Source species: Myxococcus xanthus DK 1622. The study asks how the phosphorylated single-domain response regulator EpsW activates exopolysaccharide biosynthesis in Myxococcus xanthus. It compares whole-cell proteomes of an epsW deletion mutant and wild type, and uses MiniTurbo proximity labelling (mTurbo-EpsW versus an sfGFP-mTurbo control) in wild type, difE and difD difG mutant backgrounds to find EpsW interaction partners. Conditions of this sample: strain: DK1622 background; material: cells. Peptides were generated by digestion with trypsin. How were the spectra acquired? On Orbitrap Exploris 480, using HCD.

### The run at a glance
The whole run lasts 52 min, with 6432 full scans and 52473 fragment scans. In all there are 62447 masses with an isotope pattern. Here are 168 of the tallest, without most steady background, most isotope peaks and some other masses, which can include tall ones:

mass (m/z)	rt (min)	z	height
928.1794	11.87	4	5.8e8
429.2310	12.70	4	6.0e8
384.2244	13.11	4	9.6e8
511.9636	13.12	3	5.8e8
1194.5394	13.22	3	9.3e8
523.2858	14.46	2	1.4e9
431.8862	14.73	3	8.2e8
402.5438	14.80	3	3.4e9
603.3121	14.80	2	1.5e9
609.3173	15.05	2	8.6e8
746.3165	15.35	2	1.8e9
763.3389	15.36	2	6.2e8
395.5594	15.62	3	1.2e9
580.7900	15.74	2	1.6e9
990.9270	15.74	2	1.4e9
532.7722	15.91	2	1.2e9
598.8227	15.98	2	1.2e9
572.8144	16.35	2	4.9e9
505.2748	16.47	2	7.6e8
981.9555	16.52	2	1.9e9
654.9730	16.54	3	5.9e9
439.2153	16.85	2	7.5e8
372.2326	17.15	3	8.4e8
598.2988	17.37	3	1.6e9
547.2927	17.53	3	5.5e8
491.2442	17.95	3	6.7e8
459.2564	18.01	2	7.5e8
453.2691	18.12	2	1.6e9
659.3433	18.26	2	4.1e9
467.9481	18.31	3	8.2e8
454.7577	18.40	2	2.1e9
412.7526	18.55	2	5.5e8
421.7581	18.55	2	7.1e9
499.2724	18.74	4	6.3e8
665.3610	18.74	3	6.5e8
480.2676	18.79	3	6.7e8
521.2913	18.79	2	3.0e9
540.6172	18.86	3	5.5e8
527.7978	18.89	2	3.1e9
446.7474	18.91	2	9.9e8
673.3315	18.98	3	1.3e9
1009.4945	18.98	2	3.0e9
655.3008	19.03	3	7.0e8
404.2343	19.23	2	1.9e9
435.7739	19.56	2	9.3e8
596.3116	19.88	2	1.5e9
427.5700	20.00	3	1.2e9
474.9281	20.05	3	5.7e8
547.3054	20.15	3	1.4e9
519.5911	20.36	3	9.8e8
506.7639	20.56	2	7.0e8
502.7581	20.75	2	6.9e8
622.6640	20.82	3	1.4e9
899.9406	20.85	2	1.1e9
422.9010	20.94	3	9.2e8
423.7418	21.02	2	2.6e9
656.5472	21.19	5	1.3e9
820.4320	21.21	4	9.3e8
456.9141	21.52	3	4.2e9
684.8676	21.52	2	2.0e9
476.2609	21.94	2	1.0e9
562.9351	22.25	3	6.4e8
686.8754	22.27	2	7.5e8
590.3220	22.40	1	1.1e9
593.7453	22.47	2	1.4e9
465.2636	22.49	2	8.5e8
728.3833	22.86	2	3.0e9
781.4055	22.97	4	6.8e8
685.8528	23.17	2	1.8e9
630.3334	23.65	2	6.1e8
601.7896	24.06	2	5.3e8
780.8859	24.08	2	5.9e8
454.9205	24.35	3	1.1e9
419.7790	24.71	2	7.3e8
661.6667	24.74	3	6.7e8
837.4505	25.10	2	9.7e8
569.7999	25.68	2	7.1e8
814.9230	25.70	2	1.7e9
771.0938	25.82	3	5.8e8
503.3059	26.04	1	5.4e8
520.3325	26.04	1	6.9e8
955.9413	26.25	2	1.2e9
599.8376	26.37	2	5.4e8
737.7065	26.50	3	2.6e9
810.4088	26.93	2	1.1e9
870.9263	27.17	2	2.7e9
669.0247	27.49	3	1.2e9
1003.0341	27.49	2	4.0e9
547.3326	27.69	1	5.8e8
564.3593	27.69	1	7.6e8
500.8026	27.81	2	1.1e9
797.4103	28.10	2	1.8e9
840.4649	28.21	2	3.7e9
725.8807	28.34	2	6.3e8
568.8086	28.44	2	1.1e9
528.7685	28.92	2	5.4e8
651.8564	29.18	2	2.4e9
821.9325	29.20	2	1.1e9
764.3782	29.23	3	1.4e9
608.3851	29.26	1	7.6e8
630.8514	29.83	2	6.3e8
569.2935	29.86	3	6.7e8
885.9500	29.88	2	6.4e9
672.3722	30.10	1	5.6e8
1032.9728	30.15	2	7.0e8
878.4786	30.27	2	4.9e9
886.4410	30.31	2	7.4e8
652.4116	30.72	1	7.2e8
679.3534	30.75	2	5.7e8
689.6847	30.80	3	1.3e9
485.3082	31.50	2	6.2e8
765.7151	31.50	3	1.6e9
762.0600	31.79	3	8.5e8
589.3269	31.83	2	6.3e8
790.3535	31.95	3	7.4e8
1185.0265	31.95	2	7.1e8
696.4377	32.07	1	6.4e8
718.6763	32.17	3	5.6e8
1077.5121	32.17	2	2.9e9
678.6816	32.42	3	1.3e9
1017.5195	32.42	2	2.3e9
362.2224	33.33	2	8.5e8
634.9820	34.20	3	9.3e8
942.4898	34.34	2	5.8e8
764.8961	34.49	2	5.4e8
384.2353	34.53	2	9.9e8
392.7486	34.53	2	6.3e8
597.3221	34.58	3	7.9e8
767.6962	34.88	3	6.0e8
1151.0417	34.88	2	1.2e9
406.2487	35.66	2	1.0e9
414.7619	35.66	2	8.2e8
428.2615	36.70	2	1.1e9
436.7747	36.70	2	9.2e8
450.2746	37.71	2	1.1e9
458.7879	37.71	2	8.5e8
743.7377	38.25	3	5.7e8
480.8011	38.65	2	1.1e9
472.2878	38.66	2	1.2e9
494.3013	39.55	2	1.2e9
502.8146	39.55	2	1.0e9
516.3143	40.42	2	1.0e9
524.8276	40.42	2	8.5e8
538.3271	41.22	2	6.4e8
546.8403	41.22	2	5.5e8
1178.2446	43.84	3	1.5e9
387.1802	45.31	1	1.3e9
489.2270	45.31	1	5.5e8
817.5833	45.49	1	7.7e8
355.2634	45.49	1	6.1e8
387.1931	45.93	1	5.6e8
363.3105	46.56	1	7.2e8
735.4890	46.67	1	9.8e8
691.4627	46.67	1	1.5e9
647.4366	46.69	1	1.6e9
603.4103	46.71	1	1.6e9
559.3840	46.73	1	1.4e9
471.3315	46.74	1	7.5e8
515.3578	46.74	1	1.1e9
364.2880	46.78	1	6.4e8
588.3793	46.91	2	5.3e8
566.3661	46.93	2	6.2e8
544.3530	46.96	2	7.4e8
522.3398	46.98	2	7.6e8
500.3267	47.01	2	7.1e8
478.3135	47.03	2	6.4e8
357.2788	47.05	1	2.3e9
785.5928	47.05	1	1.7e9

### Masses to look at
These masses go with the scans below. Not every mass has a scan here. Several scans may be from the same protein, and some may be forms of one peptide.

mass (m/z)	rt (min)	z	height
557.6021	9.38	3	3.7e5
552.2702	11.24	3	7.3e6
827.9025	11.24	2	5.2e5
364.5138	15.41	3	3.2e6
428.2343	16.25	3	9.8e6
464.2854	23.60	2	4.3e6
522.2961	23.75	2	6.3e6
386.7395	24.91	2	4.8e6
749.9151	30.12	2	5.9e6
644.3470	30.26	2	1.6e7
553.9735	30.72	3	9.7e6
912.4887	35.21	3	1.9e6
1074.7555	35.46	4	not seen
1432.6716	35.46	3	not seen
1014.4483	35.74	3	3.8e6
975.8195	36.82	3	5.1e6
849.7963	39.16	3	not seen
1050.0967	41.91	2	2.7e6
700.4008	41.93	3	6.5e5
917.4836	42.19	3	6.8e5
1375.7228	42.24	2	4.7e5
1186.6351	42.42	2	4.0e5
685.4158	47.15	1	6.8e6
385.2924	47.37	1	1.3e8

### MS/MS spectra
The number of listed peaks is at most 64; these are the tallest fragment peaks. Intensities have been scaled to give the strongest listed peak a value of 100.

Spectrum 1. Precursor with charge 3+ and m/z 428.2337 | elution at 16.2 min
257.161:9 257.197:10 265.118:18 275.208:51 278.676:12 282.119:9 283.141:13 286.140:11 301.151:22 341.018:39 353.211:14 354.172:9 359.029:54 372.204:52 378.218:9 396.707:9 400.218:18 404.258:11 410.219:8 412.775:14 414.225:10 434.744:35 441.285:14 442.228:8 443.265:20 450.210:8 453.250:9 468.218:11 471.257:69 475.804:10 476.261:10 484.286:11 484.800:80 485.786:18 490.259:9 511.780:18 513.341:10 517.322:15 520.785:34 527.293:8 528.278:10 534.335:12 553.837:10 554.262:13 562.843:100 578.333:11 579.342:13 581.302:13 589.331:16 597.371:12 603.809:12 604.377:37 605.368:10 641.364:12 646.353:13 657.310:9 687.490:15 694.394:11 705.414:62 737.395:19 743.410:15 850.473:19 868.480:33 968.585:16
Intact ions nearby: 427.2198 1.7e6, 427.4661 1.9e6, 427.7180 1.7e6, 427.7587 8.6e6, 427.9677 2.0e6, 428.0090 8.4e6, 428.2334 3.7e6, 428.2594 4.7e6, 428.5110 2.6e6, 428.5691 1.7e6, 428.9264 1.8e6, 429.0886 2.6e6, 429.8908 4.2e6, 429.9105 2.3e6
Peptide call: ELATYTSLEKK, 99%
From: ATP-dependent helicase, DEAD/DEAH-box family (dedA, Q1D015)
Matched peaks: 275.208 -> y2, 705.414 -> y6, 353.211 -> y6++, 868.480 -> y7, 434.744 -> y7++, 520.785 -> y9++, 257.197 -> y2-H2O, 850.473 -> y7-H2O, 476.261 -> y8-H2O++, 511.780 -> y9-H2O++
Likely interfering peptide: GKDVAIGVSGHSVIIKK, 4+, precursor 427.76. Ions: 301.151 -> b3, 400.218 -> b4, 471.257 -> b5, 641.364 -> b7, 968.585 -> y9

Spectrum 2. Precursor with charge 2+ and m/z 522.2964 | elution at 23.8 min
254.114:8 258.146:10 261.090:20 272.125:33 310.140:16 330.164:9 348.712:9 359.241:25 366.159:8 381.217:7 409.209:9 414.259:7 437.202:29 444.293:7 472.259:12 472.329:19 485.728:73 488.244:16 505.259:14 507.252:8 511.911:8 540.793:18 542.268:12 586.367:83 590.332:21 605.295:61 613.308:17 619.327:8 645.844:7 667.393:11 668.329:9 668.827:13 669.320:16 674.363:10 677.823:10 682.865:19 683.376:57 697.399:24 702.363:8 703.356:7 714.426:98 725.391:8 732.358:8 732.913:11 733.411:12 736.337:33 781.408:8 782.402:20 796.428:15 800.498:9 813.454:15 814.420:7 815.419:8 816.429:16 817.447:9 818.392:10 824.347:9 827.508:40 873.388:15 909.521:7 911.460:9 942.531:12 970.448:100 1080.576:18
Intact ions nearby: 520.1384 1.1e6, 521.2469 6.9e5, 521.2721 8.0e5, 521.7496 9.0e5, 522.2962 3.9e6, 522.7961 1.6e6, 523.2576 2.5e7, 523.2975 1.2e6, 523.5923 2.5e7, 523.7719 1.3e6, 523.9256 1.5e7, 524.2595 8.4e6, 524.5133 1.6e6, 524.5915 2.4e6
Peptide call: TDIQNLIAR, 99%
From: ATP-dependent helicase, DEAD/DEAH-box family (dedA, Q1D015)
Matched peaks: 359.241 -> y3, 472.329 -> y4, 586.367 -> y5, 714.426 -> y6, 827.508 -> y7, 414.259 -> y7++, 942.531 -> y8, 330.164 -> b3, 697.399 -> y6-NH3, 668.329 -> b6-NH3, 781.408 -> b7-NH3

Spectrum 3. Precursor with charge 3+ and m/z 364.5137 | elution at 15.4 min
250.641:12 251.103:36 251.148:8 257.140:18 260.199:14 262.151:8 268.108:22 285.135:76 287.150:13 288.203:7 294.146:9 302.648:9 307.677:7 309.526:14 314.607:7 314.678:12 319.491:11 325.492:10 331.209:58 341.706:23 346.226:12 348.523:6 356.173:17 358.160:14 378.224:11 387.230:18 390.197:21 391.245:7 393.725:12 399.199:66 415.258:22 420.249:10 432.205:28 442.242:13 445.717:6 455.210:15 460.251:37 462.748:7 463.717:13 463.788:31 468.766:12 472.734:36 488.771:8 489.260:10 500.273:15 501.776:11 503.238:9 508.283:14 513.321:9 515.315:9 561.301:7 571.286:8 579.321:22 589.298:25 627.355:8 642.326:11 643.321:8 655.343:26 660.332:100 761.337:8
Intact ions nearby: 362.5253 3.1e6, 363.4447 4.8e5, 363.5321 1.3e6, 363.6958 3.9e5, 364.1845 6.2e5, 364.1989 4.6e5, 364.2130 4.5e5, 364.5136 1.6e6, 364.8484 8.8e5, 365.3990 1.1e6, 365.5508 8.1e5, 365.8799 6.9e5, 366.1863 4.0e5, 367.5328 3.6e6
Peptide call: FFHAEEVGR, 99%
From: non-specific serine/threonine protein kinase (MXAN_7149, Q1CWG1)
Matched peaks: 331.209 -> y3, 460.251 -> y4, 589.298 -> y5, 660.332 -> y6, 399.199 -> y7++, 472.734 -> y8++, 432.205 -> b3, 503.238 -> b4, 761.337 -> b6, 442.242 -> y4-H2O, 571.286 -> y5-H2O, 642.326 -> y6-H2O, 390.197 -> y7-H2O++, 356.173 -> FHA internal, 358.160 -> EEV internal

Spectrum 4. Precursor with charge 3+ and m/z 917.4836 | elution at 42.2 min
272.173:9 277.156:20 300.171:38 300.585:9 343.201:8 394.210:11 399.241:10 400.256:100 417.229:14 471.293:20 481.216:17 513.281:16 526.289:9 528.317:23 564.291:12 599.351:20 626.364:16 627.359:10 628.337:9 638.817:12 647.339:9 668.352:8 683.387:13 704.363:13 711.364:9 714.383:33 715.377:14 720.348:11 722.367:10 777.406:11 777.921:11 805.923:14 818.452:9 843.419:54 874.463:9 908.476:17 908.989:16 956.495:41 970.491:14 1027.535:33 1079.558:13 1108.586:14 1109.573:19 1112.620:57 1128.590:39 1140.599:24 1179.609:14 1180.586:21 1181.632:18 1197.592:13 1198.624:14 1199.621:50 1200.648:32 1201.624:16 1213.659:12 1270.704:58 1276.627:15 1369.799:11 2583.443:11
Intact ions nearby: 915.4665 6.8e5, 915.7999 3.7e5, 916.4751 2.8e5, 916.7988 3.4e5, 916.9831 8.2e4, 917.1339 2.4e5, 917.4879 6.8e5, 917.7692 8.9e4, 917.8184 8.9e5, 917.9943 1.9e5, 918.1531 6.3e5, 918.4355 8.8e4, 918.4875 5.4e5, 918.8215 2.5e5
Peptide call: LWVNLGTADGLGPGSIATALEDAGAPVGK, 99%
From: ATP-dependent helicase, DEAD/DEAH-box family (dedA, Q1D015)
Matched peaks: 400.256 -> y4, 471.293 -> y5, 528.317 -> y6, 599.351 -> y7, 714.383 -> y8, 843.419 -> y9, 956.495 -> y10, 1128.590 -> y12, 1199.621 -> y13, 777.406 -> y17++, 805.923 -> y18++, 300.171 -> b2, 399.241 -> b3, 513.281 -> b4, 626.364 -> b5, 683.387 -> b6, 970.491 -> b9, 1027.535 -> b10, 1140.599 -> b11, 1181.632 -> y13-H2O, 1179.609 -> b12-H2O, 1180.586 -> b12-NH3, 272.173 -> a2

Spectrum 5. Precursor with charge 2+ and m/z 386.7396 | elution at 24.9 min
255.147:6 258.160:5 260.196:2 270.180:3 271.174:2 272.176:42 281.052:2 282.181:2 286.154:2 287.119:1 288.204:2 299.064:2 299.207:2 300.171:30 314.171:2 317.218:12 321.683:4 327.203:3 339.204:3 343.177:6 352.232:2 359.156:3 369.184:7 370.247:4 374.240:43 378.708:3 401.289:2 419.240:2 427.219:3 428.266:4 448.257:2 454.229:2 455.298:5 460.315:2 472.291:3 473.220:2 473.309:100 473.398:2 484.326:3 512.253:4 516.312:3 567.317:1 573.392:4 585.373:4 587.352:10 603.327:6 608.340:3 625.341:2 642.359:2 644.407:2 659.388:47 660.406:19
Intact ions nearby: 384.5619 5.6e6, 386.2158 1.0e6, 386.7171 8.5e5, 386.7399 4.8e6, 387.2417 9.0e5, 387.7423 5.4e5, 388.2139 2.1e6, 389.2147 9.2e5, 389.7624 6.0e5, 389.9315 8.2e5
Peptide call: LWVGLGK, 95%
From: ATP-dependent helicase, DEAD/DEAH-box family (dedA, Q1D015)
Matched peaks: 317.218 -> y3, 374.240 -> y4, 473.309 -> y5, 659.388 -> y6, 300.171 -> b2, 299.207 -> y3-H2O, 642.359 -> y6-NH3, 321.683 -> y6-NH3++, 272.176 -> a2, 258.160 -> WV-CO internal, 270.180 -> VGL internal, 286.154 -> WV internal, 327.203 -> VGLG internal, 343.177 -> WVG internal

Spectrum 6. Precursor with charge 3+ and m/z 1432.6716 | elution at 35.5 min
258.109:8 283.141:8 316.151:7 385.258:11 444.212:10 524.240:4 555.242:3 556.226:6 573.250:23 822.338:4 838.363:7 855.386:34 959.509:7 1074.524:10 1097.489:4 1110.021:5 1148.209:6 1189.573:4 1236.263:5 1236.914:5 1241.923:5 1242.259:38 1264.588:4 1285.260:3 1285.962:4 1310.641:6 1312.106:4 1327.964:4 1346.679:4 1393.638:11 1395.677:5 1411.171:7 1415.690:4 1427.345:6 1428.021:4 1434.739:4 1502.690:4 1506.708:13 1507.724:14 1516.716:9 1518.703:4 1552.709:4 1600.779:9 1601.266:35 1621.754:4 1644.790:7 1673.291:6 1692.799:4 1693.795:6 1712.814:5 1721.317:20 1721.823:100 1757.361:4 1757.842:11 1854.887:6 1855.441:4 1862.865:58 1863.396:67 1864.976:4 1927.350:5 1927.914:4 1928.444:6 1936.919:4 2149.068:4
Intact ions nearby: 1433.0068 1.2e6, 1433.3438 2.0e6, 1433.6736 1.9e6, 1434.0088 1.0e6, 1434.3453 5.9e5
Peptide call: SDIQEPNAPGSPAPDEAPTRPAEYIADIGFDDMNLSEPIR, 45% / SDIQEPNAPGSPAPDEAPTRPAEYIADIGFDDMNLSEPLR, 45%
The sequence fits with Ile and with Leu.
From: ATP-dependent helicase, DEAD/DEAH-box family (dedA, Q1D015)
Matched peaks for the first candidate: 385.258 -> y3, 959.509 -> y8, 1074.524 -> y9, 1189.573 -> y10, 1393.638 -> y12, 1506.708 -> y13, 1621.754 -> y14, 1692.799 -> y15, 1310.641 -> y23++, 1516.716 -> y27++, 1600.779 -> y29++, 1721.317 -> y32++, 316.151 -> b3, 444.212 -> b4, 573.250 -> b5, 855.386 -> b8, 1264.588 -> b13, 1507.724 -> y27-H2O++, 1712.814 -> y32-NH3++, 555.242 -> b5-H2O, 556.226 -> b5-NH3, 838.363 -> b8-NH3, 283.141 -> PNA internal, 1693.795 -> y15 isotope

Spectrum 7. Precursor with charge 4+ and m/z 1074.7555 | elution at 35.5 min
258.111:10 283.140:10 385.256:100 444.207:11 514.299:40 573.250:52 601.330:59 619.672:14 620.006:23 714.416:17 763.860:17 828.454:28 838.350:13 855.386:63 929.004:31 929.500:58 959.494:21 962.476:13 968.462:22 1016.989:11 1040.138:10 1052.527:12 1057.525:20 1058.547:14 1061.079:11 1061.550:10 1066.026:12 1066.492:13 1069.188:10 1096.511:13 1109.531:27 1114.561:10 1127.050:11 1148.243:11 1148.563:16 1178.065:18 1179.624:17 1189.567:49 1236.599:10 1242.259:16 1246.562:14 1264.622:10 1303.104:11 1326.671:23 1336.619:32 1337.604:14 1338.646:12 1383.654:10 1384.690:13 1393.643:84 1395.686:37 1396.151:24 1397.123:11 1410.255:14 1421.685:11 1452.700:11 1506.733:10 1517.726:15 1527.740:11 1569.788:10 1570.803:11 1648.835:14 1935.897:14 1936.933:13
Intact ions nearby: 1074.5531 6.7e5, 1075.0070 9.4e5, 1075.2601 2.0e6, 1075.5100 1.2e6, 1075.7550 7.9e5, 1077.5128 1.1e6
Peptide call: SDIQEPNAPGSPAPDEAPTRPAEYIADIGFDDMNLSEPIR, 45% / SDIQEPNAPGSPAPDEAPTRPAEYIADIGFDDMNLSEPLR, 45%
The sequence fits with Ile and with Leu.
From: ATP-dependent helicase, DEAD/DEAH-box family (dedA, Q1D015)
Matched peaks for the first candidate: 385.256 -> y3, 514.299 -> y4, 601.330 -> y5, 714.416 -> y6, 828.454 -> y7, 959.494 -> y8, 1189.567 -> y10, 1336.619 -> y11, 1393.643 -> y12, 1506.733 -> y13, 444.207 -> b4, 573.250 -> b5, 855.386 -> b8, 838.350 -> b8-NH3, 1246.562 -> b13-H2O, 258.111 -> QE internal, 283.140 -> PNA internal

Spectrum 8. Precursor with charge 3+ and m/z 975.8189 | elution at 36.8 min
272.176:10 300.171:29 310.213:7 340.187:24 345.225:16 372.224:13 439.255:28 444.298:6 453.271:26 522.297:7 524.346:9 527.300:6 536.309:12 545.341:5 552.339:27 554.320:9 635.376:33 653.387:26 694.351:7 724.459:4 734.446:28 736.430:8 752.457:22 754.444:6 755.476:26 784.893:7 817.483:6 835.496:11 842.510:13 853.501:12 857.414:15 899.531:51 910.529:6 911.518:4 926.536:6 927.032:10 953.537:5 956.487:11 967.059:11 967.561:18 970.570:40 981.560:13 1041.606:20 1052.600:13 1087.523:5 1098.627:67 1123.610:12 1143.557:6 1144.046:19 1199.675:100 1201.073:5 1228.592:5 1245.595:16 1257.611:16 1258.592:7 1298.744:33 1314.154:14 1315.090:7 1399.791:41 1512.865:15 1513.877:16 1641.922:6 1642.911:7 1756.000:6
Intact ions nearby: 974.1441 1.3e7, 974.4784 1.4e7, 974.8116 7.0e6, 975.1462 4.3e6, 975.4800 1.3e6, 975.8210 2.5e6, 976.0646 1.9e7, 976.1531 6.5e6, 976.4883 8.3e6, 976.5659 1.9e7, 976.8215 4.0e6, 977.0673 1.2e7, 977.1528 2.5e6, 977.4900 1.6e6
Peptide call: LWINLGMDDGMDEAKLPAALEAAGAPAGK, 60%
From: ATP-dependent helicase, DEAD/DEAH-box family (dedA, Q1D015), if the peptide is right
Matched peaks: 372.224 -> y4, 1123.610 -> y13, 300.171 -> b2, 527.300 -> b4, 272.176 -> a2
Likely interfering peptide: VPLELTVTGAAGSPLTVLGR, 2+, precursor 976.06. Ions: 310.213 -> b3, 345.225 -> y3, 439.255 -> b4, 545.341 -> y5, 552.339 -> b5, 653.387 -> b6, 752.457 -> b7, 755.476 -> y7, 842.510 -> y8, 853.501 -> b8, 899.531 -> y9, 910.529 -> b9, 970.570 -> y10, 981.560 -> b10, 1041.606 -> y11, 1052.600 -> b11, 1098.627 -> y12, 1199.675 -> y13, 1298.744 -> y14, 1399.791 -> y15, 1512.865 -> y16, 1641.922 -> y17

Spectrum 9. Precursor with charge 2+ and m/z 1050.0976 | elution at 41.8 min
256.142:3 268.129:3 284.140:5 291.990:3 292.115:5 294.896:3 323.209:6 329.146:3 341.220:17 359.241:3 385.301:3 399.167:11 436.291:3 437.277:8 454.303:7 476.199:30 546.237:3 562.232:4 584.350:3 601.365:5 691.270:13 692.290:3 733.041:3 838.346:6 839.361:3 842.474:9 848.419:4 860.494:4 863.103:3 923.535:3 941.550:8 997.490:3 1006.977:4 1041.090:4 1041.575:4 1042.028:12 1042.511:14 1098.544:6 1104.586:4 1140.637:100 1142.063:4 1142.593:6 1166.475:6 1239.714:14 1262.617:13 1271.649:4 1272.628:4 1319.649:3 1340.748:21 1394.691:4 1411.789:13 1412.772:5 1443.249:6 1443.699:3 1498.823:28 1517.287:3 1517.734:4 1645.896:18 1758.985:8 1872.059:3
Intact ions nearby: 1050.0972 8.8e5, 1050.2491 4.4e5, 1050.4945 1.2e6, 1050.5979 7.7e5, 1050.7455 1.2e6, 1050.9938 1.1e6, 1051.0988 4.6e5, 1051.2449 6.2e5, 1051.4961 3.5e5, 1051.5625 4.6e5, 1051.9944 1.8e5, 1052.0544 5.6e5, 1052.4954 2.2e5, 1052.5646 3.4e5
Peptide call: QVLLFSATVPTDIQNLIAR, 99%
From: ATP-dependent helicase, DEAD/DEAH-box family (dedA, Q1D015)
Matched peaks: 359.241 -> y3, 1140.637 -> y10, 1239.714 -> y11, 1340.748 -> y12, 1411.789 -> y13, 1498.823 -> y14, 1645.896 -> y15, 1758.985 -> y16, 1872.059 -> y17, 341.220 -> b3, 454.303 -> b4, 601.365 -> b5, 860.494 -> b8, 323.209 -> b3-H2O, 436.291 -> b4-H2O, 437.277 -> b4-NH3, 584.350 -> b5-NH3, 842.474 -> b8-H2O, 941.550 -> b9-H2O, 1041.090 -> parent-H2O++, 1041.575 -> parent-NH3++

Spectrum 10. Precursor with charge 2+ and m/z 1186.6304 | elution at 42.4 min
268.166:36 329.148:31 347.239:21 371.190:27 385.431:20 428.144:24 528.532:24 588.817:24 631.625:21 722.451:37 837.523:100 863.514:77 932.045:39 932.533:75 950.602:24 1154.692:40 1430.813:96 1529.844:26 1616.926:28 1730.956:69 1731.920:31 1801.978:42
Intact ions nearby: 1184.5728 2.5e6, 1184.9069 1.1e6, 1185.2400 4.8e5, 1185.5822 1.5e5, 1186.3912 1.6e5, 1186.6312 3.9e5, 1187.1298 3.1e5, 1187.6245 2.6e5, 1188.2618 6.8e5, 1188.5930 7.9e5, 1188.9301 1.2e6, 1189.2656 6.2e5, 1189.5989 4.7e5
Peptide call: EIQEAAGGSVFEGFLPLAAQLKP, 90%
From: ATP-dependent helicase, DEAD/DEAH-box family (dedA, Q1D015)
Matched peaks: 837.523 -> y8, 950.602 -> y9, 1154.692 -> y11, 1430.813 -> y13, 1529.844 -> y14, 1616.926 -> y15, 1730.956 -> y17, 1801.978 -> y18, 371.190 -> b3, 329.148 -> QEA internal

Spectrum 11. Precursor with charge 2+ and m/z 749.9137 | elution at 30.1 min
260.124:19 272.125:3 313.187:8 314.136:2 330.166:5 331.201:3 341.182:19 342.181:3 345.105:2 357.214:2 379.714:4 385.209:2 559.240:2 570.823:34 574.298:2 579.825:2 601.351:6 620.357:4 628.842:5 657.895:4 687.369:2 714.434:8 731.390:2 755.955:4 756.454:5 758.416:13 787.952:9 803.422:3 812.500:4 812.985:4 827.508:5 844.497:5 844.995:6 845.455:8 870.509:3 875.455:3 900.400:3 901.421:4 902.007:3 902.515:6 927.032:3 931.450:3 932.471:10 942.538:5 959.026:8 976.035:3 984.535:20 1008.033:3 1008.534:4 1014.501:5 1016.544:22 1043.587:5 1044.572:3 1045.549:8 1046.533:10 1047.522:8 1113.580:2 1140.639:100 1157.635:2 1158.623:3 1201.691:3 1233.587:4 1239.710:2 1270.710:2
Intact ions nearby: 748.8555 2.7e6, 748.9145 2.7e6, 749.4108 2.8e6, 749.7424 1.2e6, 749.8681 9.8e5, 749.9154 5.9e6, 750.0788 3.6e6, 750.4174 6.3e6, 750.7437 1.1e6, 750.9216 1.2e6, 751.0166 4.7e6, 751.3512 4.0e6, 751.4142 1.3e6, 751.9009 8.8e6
Relative to scan 2, this peptide measures about 455.23 Da heavier. Recurring here: that scan's y6, y7 and y8.
Peptide call: SATVPTDIQNLIAR, 90%
From: ATP-dependent helicase, DEAD/DEAH-box family (dedA, Q1D015)
Matched peaks: 714.434 -> y6, 827.508 -> y7, 942.538 -> y8, 1043.587 -> y9, 1140.639 -> y10, 570.823 -> y10++, 1239.710 -> y11, 620.357 -> y11++, 260.124 -> b3, 341.182 -> b4-H2O, 314.136 -> PTD internal, 330.166 -> TDI internal

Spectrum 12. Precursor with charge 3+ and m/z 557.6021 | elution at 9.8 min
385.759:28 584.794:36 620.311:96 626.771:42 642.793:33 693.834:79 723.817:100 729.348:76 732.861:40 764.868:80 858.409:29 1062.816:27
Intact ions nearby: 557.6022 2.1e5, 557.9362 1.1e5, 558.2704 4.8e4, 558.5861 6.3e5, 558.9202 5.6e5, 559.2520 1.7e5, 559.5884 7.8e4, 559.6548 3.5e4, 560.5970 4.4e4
Peptide call: AAAAM[Oxidation]AAEGREPPQER, 90%
From: ATP-dependent helicase, DEAD/DEAH-box family (dedA, Q1D015)
Matched peaks: 584.794 -> y10++, 620.311 -> y11++, 693.834 -> y12++, 729.348 -> y13++, 764.868 -> y14++

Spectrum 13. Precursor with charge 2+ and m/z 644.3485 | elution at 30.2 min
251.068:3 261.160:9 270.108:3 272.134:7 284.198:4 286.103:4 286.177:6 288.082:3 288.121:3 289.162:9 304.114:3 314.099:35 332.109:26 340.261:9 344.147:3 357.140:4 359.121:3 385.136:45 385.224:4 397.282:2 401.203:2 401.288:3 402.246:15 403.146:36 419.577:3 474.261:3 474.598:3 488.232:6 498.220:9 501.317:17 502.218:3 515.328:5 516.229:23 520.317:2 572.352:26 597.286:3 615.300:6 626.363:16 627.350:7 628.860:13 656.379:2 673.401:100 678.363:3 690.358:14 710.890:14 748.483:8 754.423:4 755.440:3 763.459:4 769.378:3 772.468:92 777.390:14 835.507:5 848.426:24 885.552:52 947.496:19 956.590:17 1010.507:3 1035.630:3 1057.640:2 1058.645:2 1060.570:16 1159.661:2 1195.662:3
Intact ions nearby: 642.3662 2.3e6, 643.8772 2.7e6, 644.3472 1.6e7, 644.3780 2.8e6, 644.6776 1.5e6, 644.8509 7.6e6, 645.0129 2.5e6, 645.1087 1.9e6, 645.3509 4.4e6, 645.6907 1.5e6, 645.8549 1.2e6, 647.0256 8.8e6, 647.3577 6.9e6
Peptide call: DDTALVTAVLNR, 99%
From: ATP-dependent helicase, DEAD/DEAH-box family (dedA, Q1D015)
Matched peaks: 289.162 -> y2, 402.246 -> y3, 501.317 -> y4, 572.352 -> y5, 673.401 -> y6, 772.468 -> y7, 885.552 -> y8, 956.590 -> y9, 1057.640 -> y10, 332.109 -> b3, 403.146 -> b4, 516.229 -> b5, 615.300 -> b6, 272.134 -> y2-NH3, 385.224 -> y3-NH3, 656.379 -> y6-NH3, 755.440 -> y7-NH3, 520.317 -> y10-H2O++, 314.099 -> b3-H2O, 385.136 -> b4-H2O, 498.220 -> b5-H2O, 597.286 -> b6-H2O, 769.378 -> b8-H2O, 304.114 -> a3, 488.232 -> a5, 270.108 -> DTA-H2O internal, 284.198 -> ALV internal, 286.177 -> TAL internal, 288.121 -> DTA internal, 401.203 -> DTAL internal, 1058.645 -> y10 isotope
Likely interfering peptide: ALHEAGVFANPVIPPAVEPGHALIR, 4+, precursor 644.61. Ions: 401.288 -> y3, 763.459 -> y7, 1010.507 -> b10, 1159.661 -> y11

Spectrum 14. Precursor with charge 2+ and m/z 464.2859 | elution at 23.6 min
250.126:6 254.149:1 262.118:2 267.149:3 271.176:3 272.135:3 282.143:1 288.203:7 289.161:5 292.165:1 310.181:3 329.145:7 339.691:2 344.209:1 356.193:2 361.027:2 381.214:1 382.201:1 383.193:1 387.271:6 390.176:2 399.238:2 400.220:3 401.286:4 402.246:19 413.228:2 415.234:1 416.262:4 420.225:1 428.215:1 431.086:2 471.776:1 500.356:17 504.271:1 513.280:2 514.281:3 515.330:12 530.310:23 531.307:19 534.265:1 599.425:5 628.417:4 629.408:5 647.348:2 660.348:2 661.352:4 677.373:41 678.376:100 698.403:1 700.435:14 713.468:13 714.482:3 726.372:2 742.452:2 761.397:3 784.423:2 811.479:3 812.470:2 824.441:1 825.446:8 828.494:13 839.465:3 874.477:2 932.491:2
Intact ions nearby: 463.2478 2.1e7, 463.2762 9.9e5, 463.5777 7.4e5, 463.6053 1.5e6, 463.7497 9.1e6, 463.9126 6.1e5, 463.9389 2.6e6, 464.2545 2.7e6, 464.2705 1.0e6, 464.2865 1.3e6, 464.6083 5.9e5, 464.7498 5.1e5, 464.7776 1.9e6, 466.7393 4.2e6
Peptide call: VDNVLVLR, 99%
From: non-specific serine/threonine protein kinase (MXAN_7149, Q1CWG1)
Matched peaks: 288.203 -> y2, 387.271 -> y3, 500.356 -> y4, 599.425 -> y5, 713.468 -> y6, 828.494 -> y7, 329.145 -> b3, 428.215 -> b4, 271.176 -> y2-NH3, 400.220 -> a4
Likely interfering peptide: YKQGGINLLINR, 3+, precursor 463.60. Ions: 289.161 -> y2, 292.165 -> b2, 402.246 -> y3, 420.225 -> b3, 515.330 -> y4, 534.265 -> b5, 628.417 -> y5, 647.348 -> b6, 761.397 -> b7, 874.477 -> b8

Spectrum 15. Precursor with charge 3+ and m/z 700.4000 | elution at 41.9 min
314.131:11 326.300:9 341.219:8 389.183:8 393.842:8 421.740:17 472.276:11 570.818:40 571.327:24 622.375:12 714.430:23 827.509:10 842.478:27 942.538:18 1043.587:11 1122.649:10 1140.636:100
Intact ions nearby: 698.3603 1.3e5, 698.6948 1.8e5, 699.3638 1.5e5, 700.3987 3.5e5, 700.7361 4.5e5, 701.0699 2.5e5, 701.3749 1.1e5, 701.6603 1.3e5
Against scan 11, this peptide measures about 600.37 Da heavier. Shared peaks include that scan's y6, y7, y8, y9, y10 and y10++.
Peptide call: QVLLFSATVPTDIQNLIAR, 90%
From: ATP-dependent helicase, DEAD/DEAH-box family (dedA, Q1D015)
Matched peaks: 714.430 -> y6, 827.509 -> y7, 942.538 -> y8, 1043.587 -> y9, 1140.636 -> y10, 570.818 -> y10++, 341.219 -> b3, 842.478 -> b8-H2O

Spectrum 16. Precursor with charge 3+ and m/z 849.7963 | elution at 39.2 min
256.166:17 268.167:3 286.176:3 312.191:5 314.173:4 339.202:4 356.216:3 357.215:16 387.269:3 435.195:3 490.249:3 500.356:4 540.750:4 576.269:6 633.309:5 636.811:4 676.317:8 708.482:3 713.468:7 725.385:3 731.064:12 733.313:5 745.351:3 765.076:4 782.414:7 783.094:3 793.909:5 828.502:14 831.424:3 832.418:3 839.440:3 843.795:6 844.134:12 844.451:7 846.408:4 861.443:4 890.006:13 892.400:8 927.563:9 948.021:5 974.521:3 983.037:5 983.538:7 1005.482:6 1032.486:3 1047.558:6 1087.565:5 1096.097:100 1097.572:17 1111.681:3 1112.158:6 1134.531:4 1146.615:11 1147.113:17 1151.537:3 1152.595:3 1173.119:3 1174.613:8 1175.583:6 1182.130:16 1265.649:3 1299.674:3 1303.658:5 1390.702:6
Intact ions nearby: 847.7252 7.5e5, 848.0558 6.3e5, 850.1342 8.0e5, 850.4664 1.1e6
Against scan 14, this peptide measures about 1619.81 Da heavier. Shared peaks include that scan's y3, y4, y6 and y7.
Peptide call: ALATPEADARPDVEALVDNVLVLR, 99%
From: non-specific serine/threonine protein kinase (MXAN_7149, Q1CWG1)
Matched peaks: 387.269 -> y3, 500.356 -> y4, 713.468 -> y6, 828.502 -> y7, 927.563 -> y8, 1111.681 -> y10, 890.006 -> y16++, 983.037 -> y18++, 1047.558 -> y19++, 1096.097 -> y20++, 1146.615 -> y21++, 1182.130 -> y22++, 256.166 -> b3, 357.215 -> b4, 974.521 -> y18-NH3++, 1087.565 -> y20-NH3++, 1173.119 -> y22-H2O++, 339.202 -> b4-H2O, 490.249 -> b10-NH3++, 843.795 -> parent-H2O+++, 844.134 -> parent-NH3+++, 268.167 -> LAT-H2O internal, 286.176 -> LAT internal, 314.173 -> EAL internal, 983.538 -> y18++ isotope, 1147.113 -> y21++ isotope

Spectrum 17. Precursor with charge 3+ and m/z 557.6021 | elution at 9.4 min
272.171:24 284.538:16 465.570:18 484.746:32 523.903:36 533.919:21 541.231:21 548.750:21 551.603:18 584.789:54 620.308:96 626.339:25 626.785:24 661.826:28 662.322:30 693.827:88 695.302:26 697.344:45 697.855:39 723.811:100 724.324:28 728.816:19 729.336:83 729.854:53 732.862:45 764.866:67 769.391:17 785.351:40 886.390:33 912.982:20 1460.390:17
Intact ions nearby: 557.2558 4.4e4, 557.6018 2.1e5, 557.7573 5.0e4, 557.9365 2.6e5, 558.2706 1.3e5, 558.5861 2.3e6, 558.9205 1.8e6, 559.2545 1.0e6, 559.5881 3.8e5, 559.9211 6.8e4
The same precursor as scan 12 and at about the same time. Shared peaks include scan 12's y10++, y11++, y12++, y13++ and y14++.
Peptide call: AAAAM[Oxidation]AAEGREPPQER, 90%
From: ATP-dependent helicase, DEAD/DEAH-box family (dedA, Q1D015)
Matched peaks: 484.746 -> y8++, 584.789 -> y10++, 620.308 -> y11++, 693.827 -> y12++, 729.336 -> y13++, 764.866 -> y14++, 533.919 -> y15+++, 661.826 -> y12-CH4SO++, 697.344 -> y13-CH4SO++, 732.862 -> y14-CH4SO++, 551.603 -> parent-H2O+++, 662.322 -> y12-CH4SO++ isotope

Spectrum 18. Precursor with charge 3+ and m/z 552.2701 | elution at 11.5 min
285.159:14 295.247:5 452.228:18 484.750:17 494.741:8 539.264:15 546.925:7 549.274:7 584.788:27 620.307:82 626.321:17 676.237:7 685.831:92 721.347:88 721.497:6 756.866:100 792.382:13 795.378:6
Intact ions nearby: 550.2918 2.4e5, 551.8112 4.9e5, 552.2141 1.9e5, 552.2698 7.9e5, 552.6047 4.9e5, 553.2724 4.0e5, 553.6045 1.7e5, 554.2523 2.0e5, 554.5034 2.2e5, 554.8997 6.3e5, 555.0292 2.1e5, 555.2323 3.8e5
Compared with scan 12, the neutral mass is about 16.00 Da lighter. Shared peaks include scan 12's y10++ and y11++. Moved by the same mass, divided by the ion's charge: scan 12's y12++ to 685.831, y13++ to 721.347, y14++ to 756.866.
Peptide call: AAAAMAAEGREPPQER, 99%
From: ATP-dependent helicase, DEAD/DEAH-box family (dedA, Q1D015)
Matched peaks: 626.321 -> y5, 484.750 -> y8++, 549.274 -> y9++, 584.788 -> y10++, 620.307 -> y11++, 685.831 -> y12++, 721.347 -> y13++, 756.866 -> y14++, 792.382 -> y15++, 285.159 -> b4

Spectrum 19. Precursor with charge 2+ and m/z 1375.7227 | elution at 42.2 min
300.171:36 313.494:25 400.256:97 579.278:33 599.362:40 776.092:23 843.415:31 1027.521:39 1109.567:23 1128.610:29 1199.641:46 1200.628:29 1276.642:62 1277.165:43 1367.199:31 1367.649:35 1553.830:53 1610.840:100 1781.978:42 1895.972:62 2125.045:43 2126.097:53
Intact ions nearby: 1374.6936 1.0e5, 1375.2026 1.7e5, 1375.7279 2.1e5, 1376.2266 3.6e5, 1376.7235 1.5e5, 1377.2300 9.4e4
The same neutral mass as scan 4, in a different charge state and at about the same time. Shared peaks include that scan's b2, b10, y4, y7, y9, y12 and y13.
Peptide call: LWVNLGTADGLGPGSIATALEDAGAPVGK, 90%
From: ATP-dependent helicase, DEAD/DEAH-box family (dedA, Q1D015)
Matched peaks: 400.256 -> y4, 599.362 -> y7, 843.415 -> y9, 1128.610 -> y12, 1199.641 -> y13, 1553.830 -> y17, 1610.840 -> y18, 1895.972 -> y21, 2125.045 -> y24, 300.171 -> b2, 1027.521 -> b10, 1367.199 -> parent-NH3++

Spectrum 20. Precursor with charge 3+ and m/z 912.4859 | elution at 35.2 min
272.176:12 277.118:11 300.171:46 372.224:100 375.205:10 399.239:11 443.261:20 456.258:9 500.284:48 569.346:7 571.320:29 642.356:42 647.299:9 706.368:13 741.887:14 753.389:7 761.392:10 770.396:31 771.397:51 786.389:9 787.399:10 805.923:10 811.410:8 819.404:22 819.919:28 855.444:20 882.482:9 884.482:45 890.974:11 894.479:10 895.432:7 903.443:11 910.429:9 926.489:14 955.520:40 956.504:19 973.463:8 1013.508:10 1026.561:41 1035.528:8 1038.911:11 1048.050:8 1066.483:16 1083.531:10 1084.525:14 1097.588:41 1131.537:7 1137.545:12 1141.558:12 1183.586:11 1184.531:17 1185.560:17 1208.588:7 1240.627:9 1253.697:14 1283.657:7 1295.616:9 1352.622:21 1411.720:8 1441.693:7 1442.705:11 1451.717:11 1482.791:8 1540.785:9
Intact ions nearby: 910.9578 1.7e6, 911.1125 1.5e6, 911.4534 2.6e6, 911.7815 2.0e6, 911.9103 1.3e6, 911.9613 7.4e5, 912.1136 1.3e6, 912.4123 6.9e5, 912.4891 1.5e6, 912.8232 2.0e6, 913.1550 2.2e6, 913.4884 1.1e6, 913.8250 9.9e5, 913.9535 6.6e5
Peptide call: LWVGLGKQDGLDEAGVAAALEAAGAPAGK, 99%
From: ATP-dependent helicase, DEAD/DEAH-box family (dedA, Q1D015)
Matched peaks: 372.224 -> y4, 443.261 -> y5, 500.284 -> y6, 571.320 -> y7, 642.356 -> y8, 771.397 -> y9, 884.482 -> y10, 955.520 -> y11, 1026.561 -> y12, 1097.588 -> y13, 1253.697 -> y15, 300.171 -> b2, 399.239 -> b3, 456.258 -> b4, 569.346 -> b5, 1411.720 -> b13, 706.368 -> b13++, 741.887 -> b14++, 770.396 -> b15++, 819.919 -> b16++, 855.444 -> b17++, 890.974 -> b18++, 926.489 -> b19++, 753.389 -> y9-H2O, 761.392 -> b15-H2O++, 811.410 -> b16-NH3++, 272.176 -> a2

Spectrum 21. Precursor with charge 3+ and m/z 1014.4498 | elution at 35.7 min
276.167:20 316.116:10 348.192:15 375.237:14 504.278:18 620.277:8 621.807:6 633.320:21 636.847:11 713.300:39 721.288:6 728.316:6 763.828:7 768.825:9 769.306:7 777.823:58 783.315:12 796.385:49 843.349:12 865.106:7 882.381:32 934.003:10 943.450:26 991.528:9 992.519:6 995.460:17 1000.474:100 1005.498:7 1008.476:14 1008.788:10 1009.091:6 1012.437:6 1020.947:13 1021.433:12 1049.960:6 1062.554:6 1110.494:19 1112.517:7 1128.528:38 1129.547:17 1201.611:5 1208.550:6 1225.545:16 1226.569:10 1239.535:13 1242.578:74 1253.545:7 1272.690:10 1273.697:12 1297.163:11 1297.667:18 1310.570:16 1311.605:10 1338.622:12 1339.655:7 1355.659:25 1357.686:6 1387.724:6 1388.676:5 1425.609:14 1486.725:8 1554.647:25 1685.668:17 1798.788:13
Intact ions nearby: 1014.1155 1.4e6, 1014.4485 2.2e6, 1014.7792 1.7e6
Peptide call: LDAC[Carbamidomethyl]DHAVLDEADEMLNQGFYEEVTR as its M+1 isotope, 99%
From: ATP-dependent helicase, DEAD/DEAH-box family (dedA, Q1D015)
Matched peaks: 276.167 -> y2, 375.237 -> y3, 504.278 -> y4, 633.320 -> y5, 796.385 -> y6, 943.450 -> y7, 1000.474 -> y8, 1128.528 -> y9, 1242.578 -> y10, 1355.659 -> y11, 1486.725 -> y12, 783.315 -> b7, 882.381 -> b8, 995.460 -> b9, 1110.494 -> b10, 1239.535 -> b11, 620.277 -> b11++, 1310.570 -> b12, 1425.609 -> b13, 713.300 -> b13++, 1554.647 -> b14, 777.823 -> b14++, 1685.668 -> b15, 843.349 -> b15++, 1798.788 -> b16, 1020.947 -> b18++, 1225.545 -> y10-NH3, 1338.622 -> y11-NH3, 768.825 -> b14-H2O++, 1012.437 -> b18-NH3++, 316.116 -> DEA internal

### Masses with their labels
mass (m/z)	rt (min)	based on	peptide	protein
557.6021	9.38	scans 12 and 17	AAAAM[Oxidation]AAEGREPPQER	dedA
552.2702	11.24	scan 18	AAAAMAAEGREPPQER	dedA
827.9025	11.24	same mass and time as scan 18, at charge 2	AAAAMAAEGREPPQER	dedA
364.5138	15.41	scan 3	FFHAEEVGR	non-specific serine/threonine protein kinase (Q1CWG1)
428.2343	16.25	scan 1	ELATYTSLEKK	dedA
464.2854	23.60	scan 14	VDNVLVLR	non-specific serine/threonine protein kinase (Q1CWG1)
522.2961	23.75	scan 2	TDIQNLIAR	dedA
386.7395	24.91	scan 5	LWVGLGK	dedA
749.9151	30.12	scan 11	SATVPTDIQNLIAR	dedA
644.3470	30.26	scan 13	DDTALVTAVLNR	dedA
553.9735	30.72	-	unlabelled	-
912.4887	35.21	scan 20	LWVGLGKQDGLDEAGVAAALEAAGAPAGK	dedA
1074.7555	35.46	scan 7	SDIQEPNAPGSPAPDEAPTRPAEYIADIGFDDMNLSEPIR (I or L uncertain)	dedA
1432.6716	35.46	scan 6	SDIQEPNAPGSPAPDEAPTRPAEYIADIGFDDMNLSEPIR (I or L uncertain)	dedA
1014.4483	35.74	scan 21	LDAC[Carbamidomethyl]DHAVLDEADEMLNQGFYEEVTR as its M+1 isotope	dedA
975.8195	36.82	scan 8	LWINLGMDDGMDEAKLPAALEAAGAPAGK (uncertain)	dedA, if the peptide is right
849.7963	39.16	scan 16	ALATPEADARPDVEALVDNVLVLR	non-specific serine/threonine protein kinase (Q1CWG1)
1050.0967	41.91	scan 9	QVLLFSATVPTDIQNLIAR	dedA
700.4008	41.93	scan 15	QVLLFSATVPTDIQNLIAR	dedA
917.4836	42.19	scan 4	LWVNLGTADGLGPGSIATALEDAGAPVGK	dedA
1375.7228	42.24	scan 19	LWVNLGTADGLGPGSIATALEDAGAPVGK	dedA
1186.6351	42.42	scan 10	EIQEAAGGSVFEGFLPLAAQLKP	dedA
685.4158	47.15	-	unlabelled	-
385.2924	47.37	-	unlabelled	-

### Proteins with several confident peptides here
- Scans 1, 2, 4, 5, 6, 7, 9, 10, 11, 12, 13, 15, 17, 18, 19, 20 and 21: 12 peptides of ATP-dependent helicase, DEAD/DEAH-box family (dedA, Q1D015). These scans cover residues 2-41, 169-194, 204-222, 279-290, 376-386, 413-435, 459-474, 548-576 and 736-764 of its 808 residues. Scan 8 may belong here too.
- Scans 3, 14 and 16: 3 peptides of non-specific serine/threonine protein kinase (MXAN_7149, Q1CWG1). These scans cover residues 86-94 and 406-429 of its 514 residues.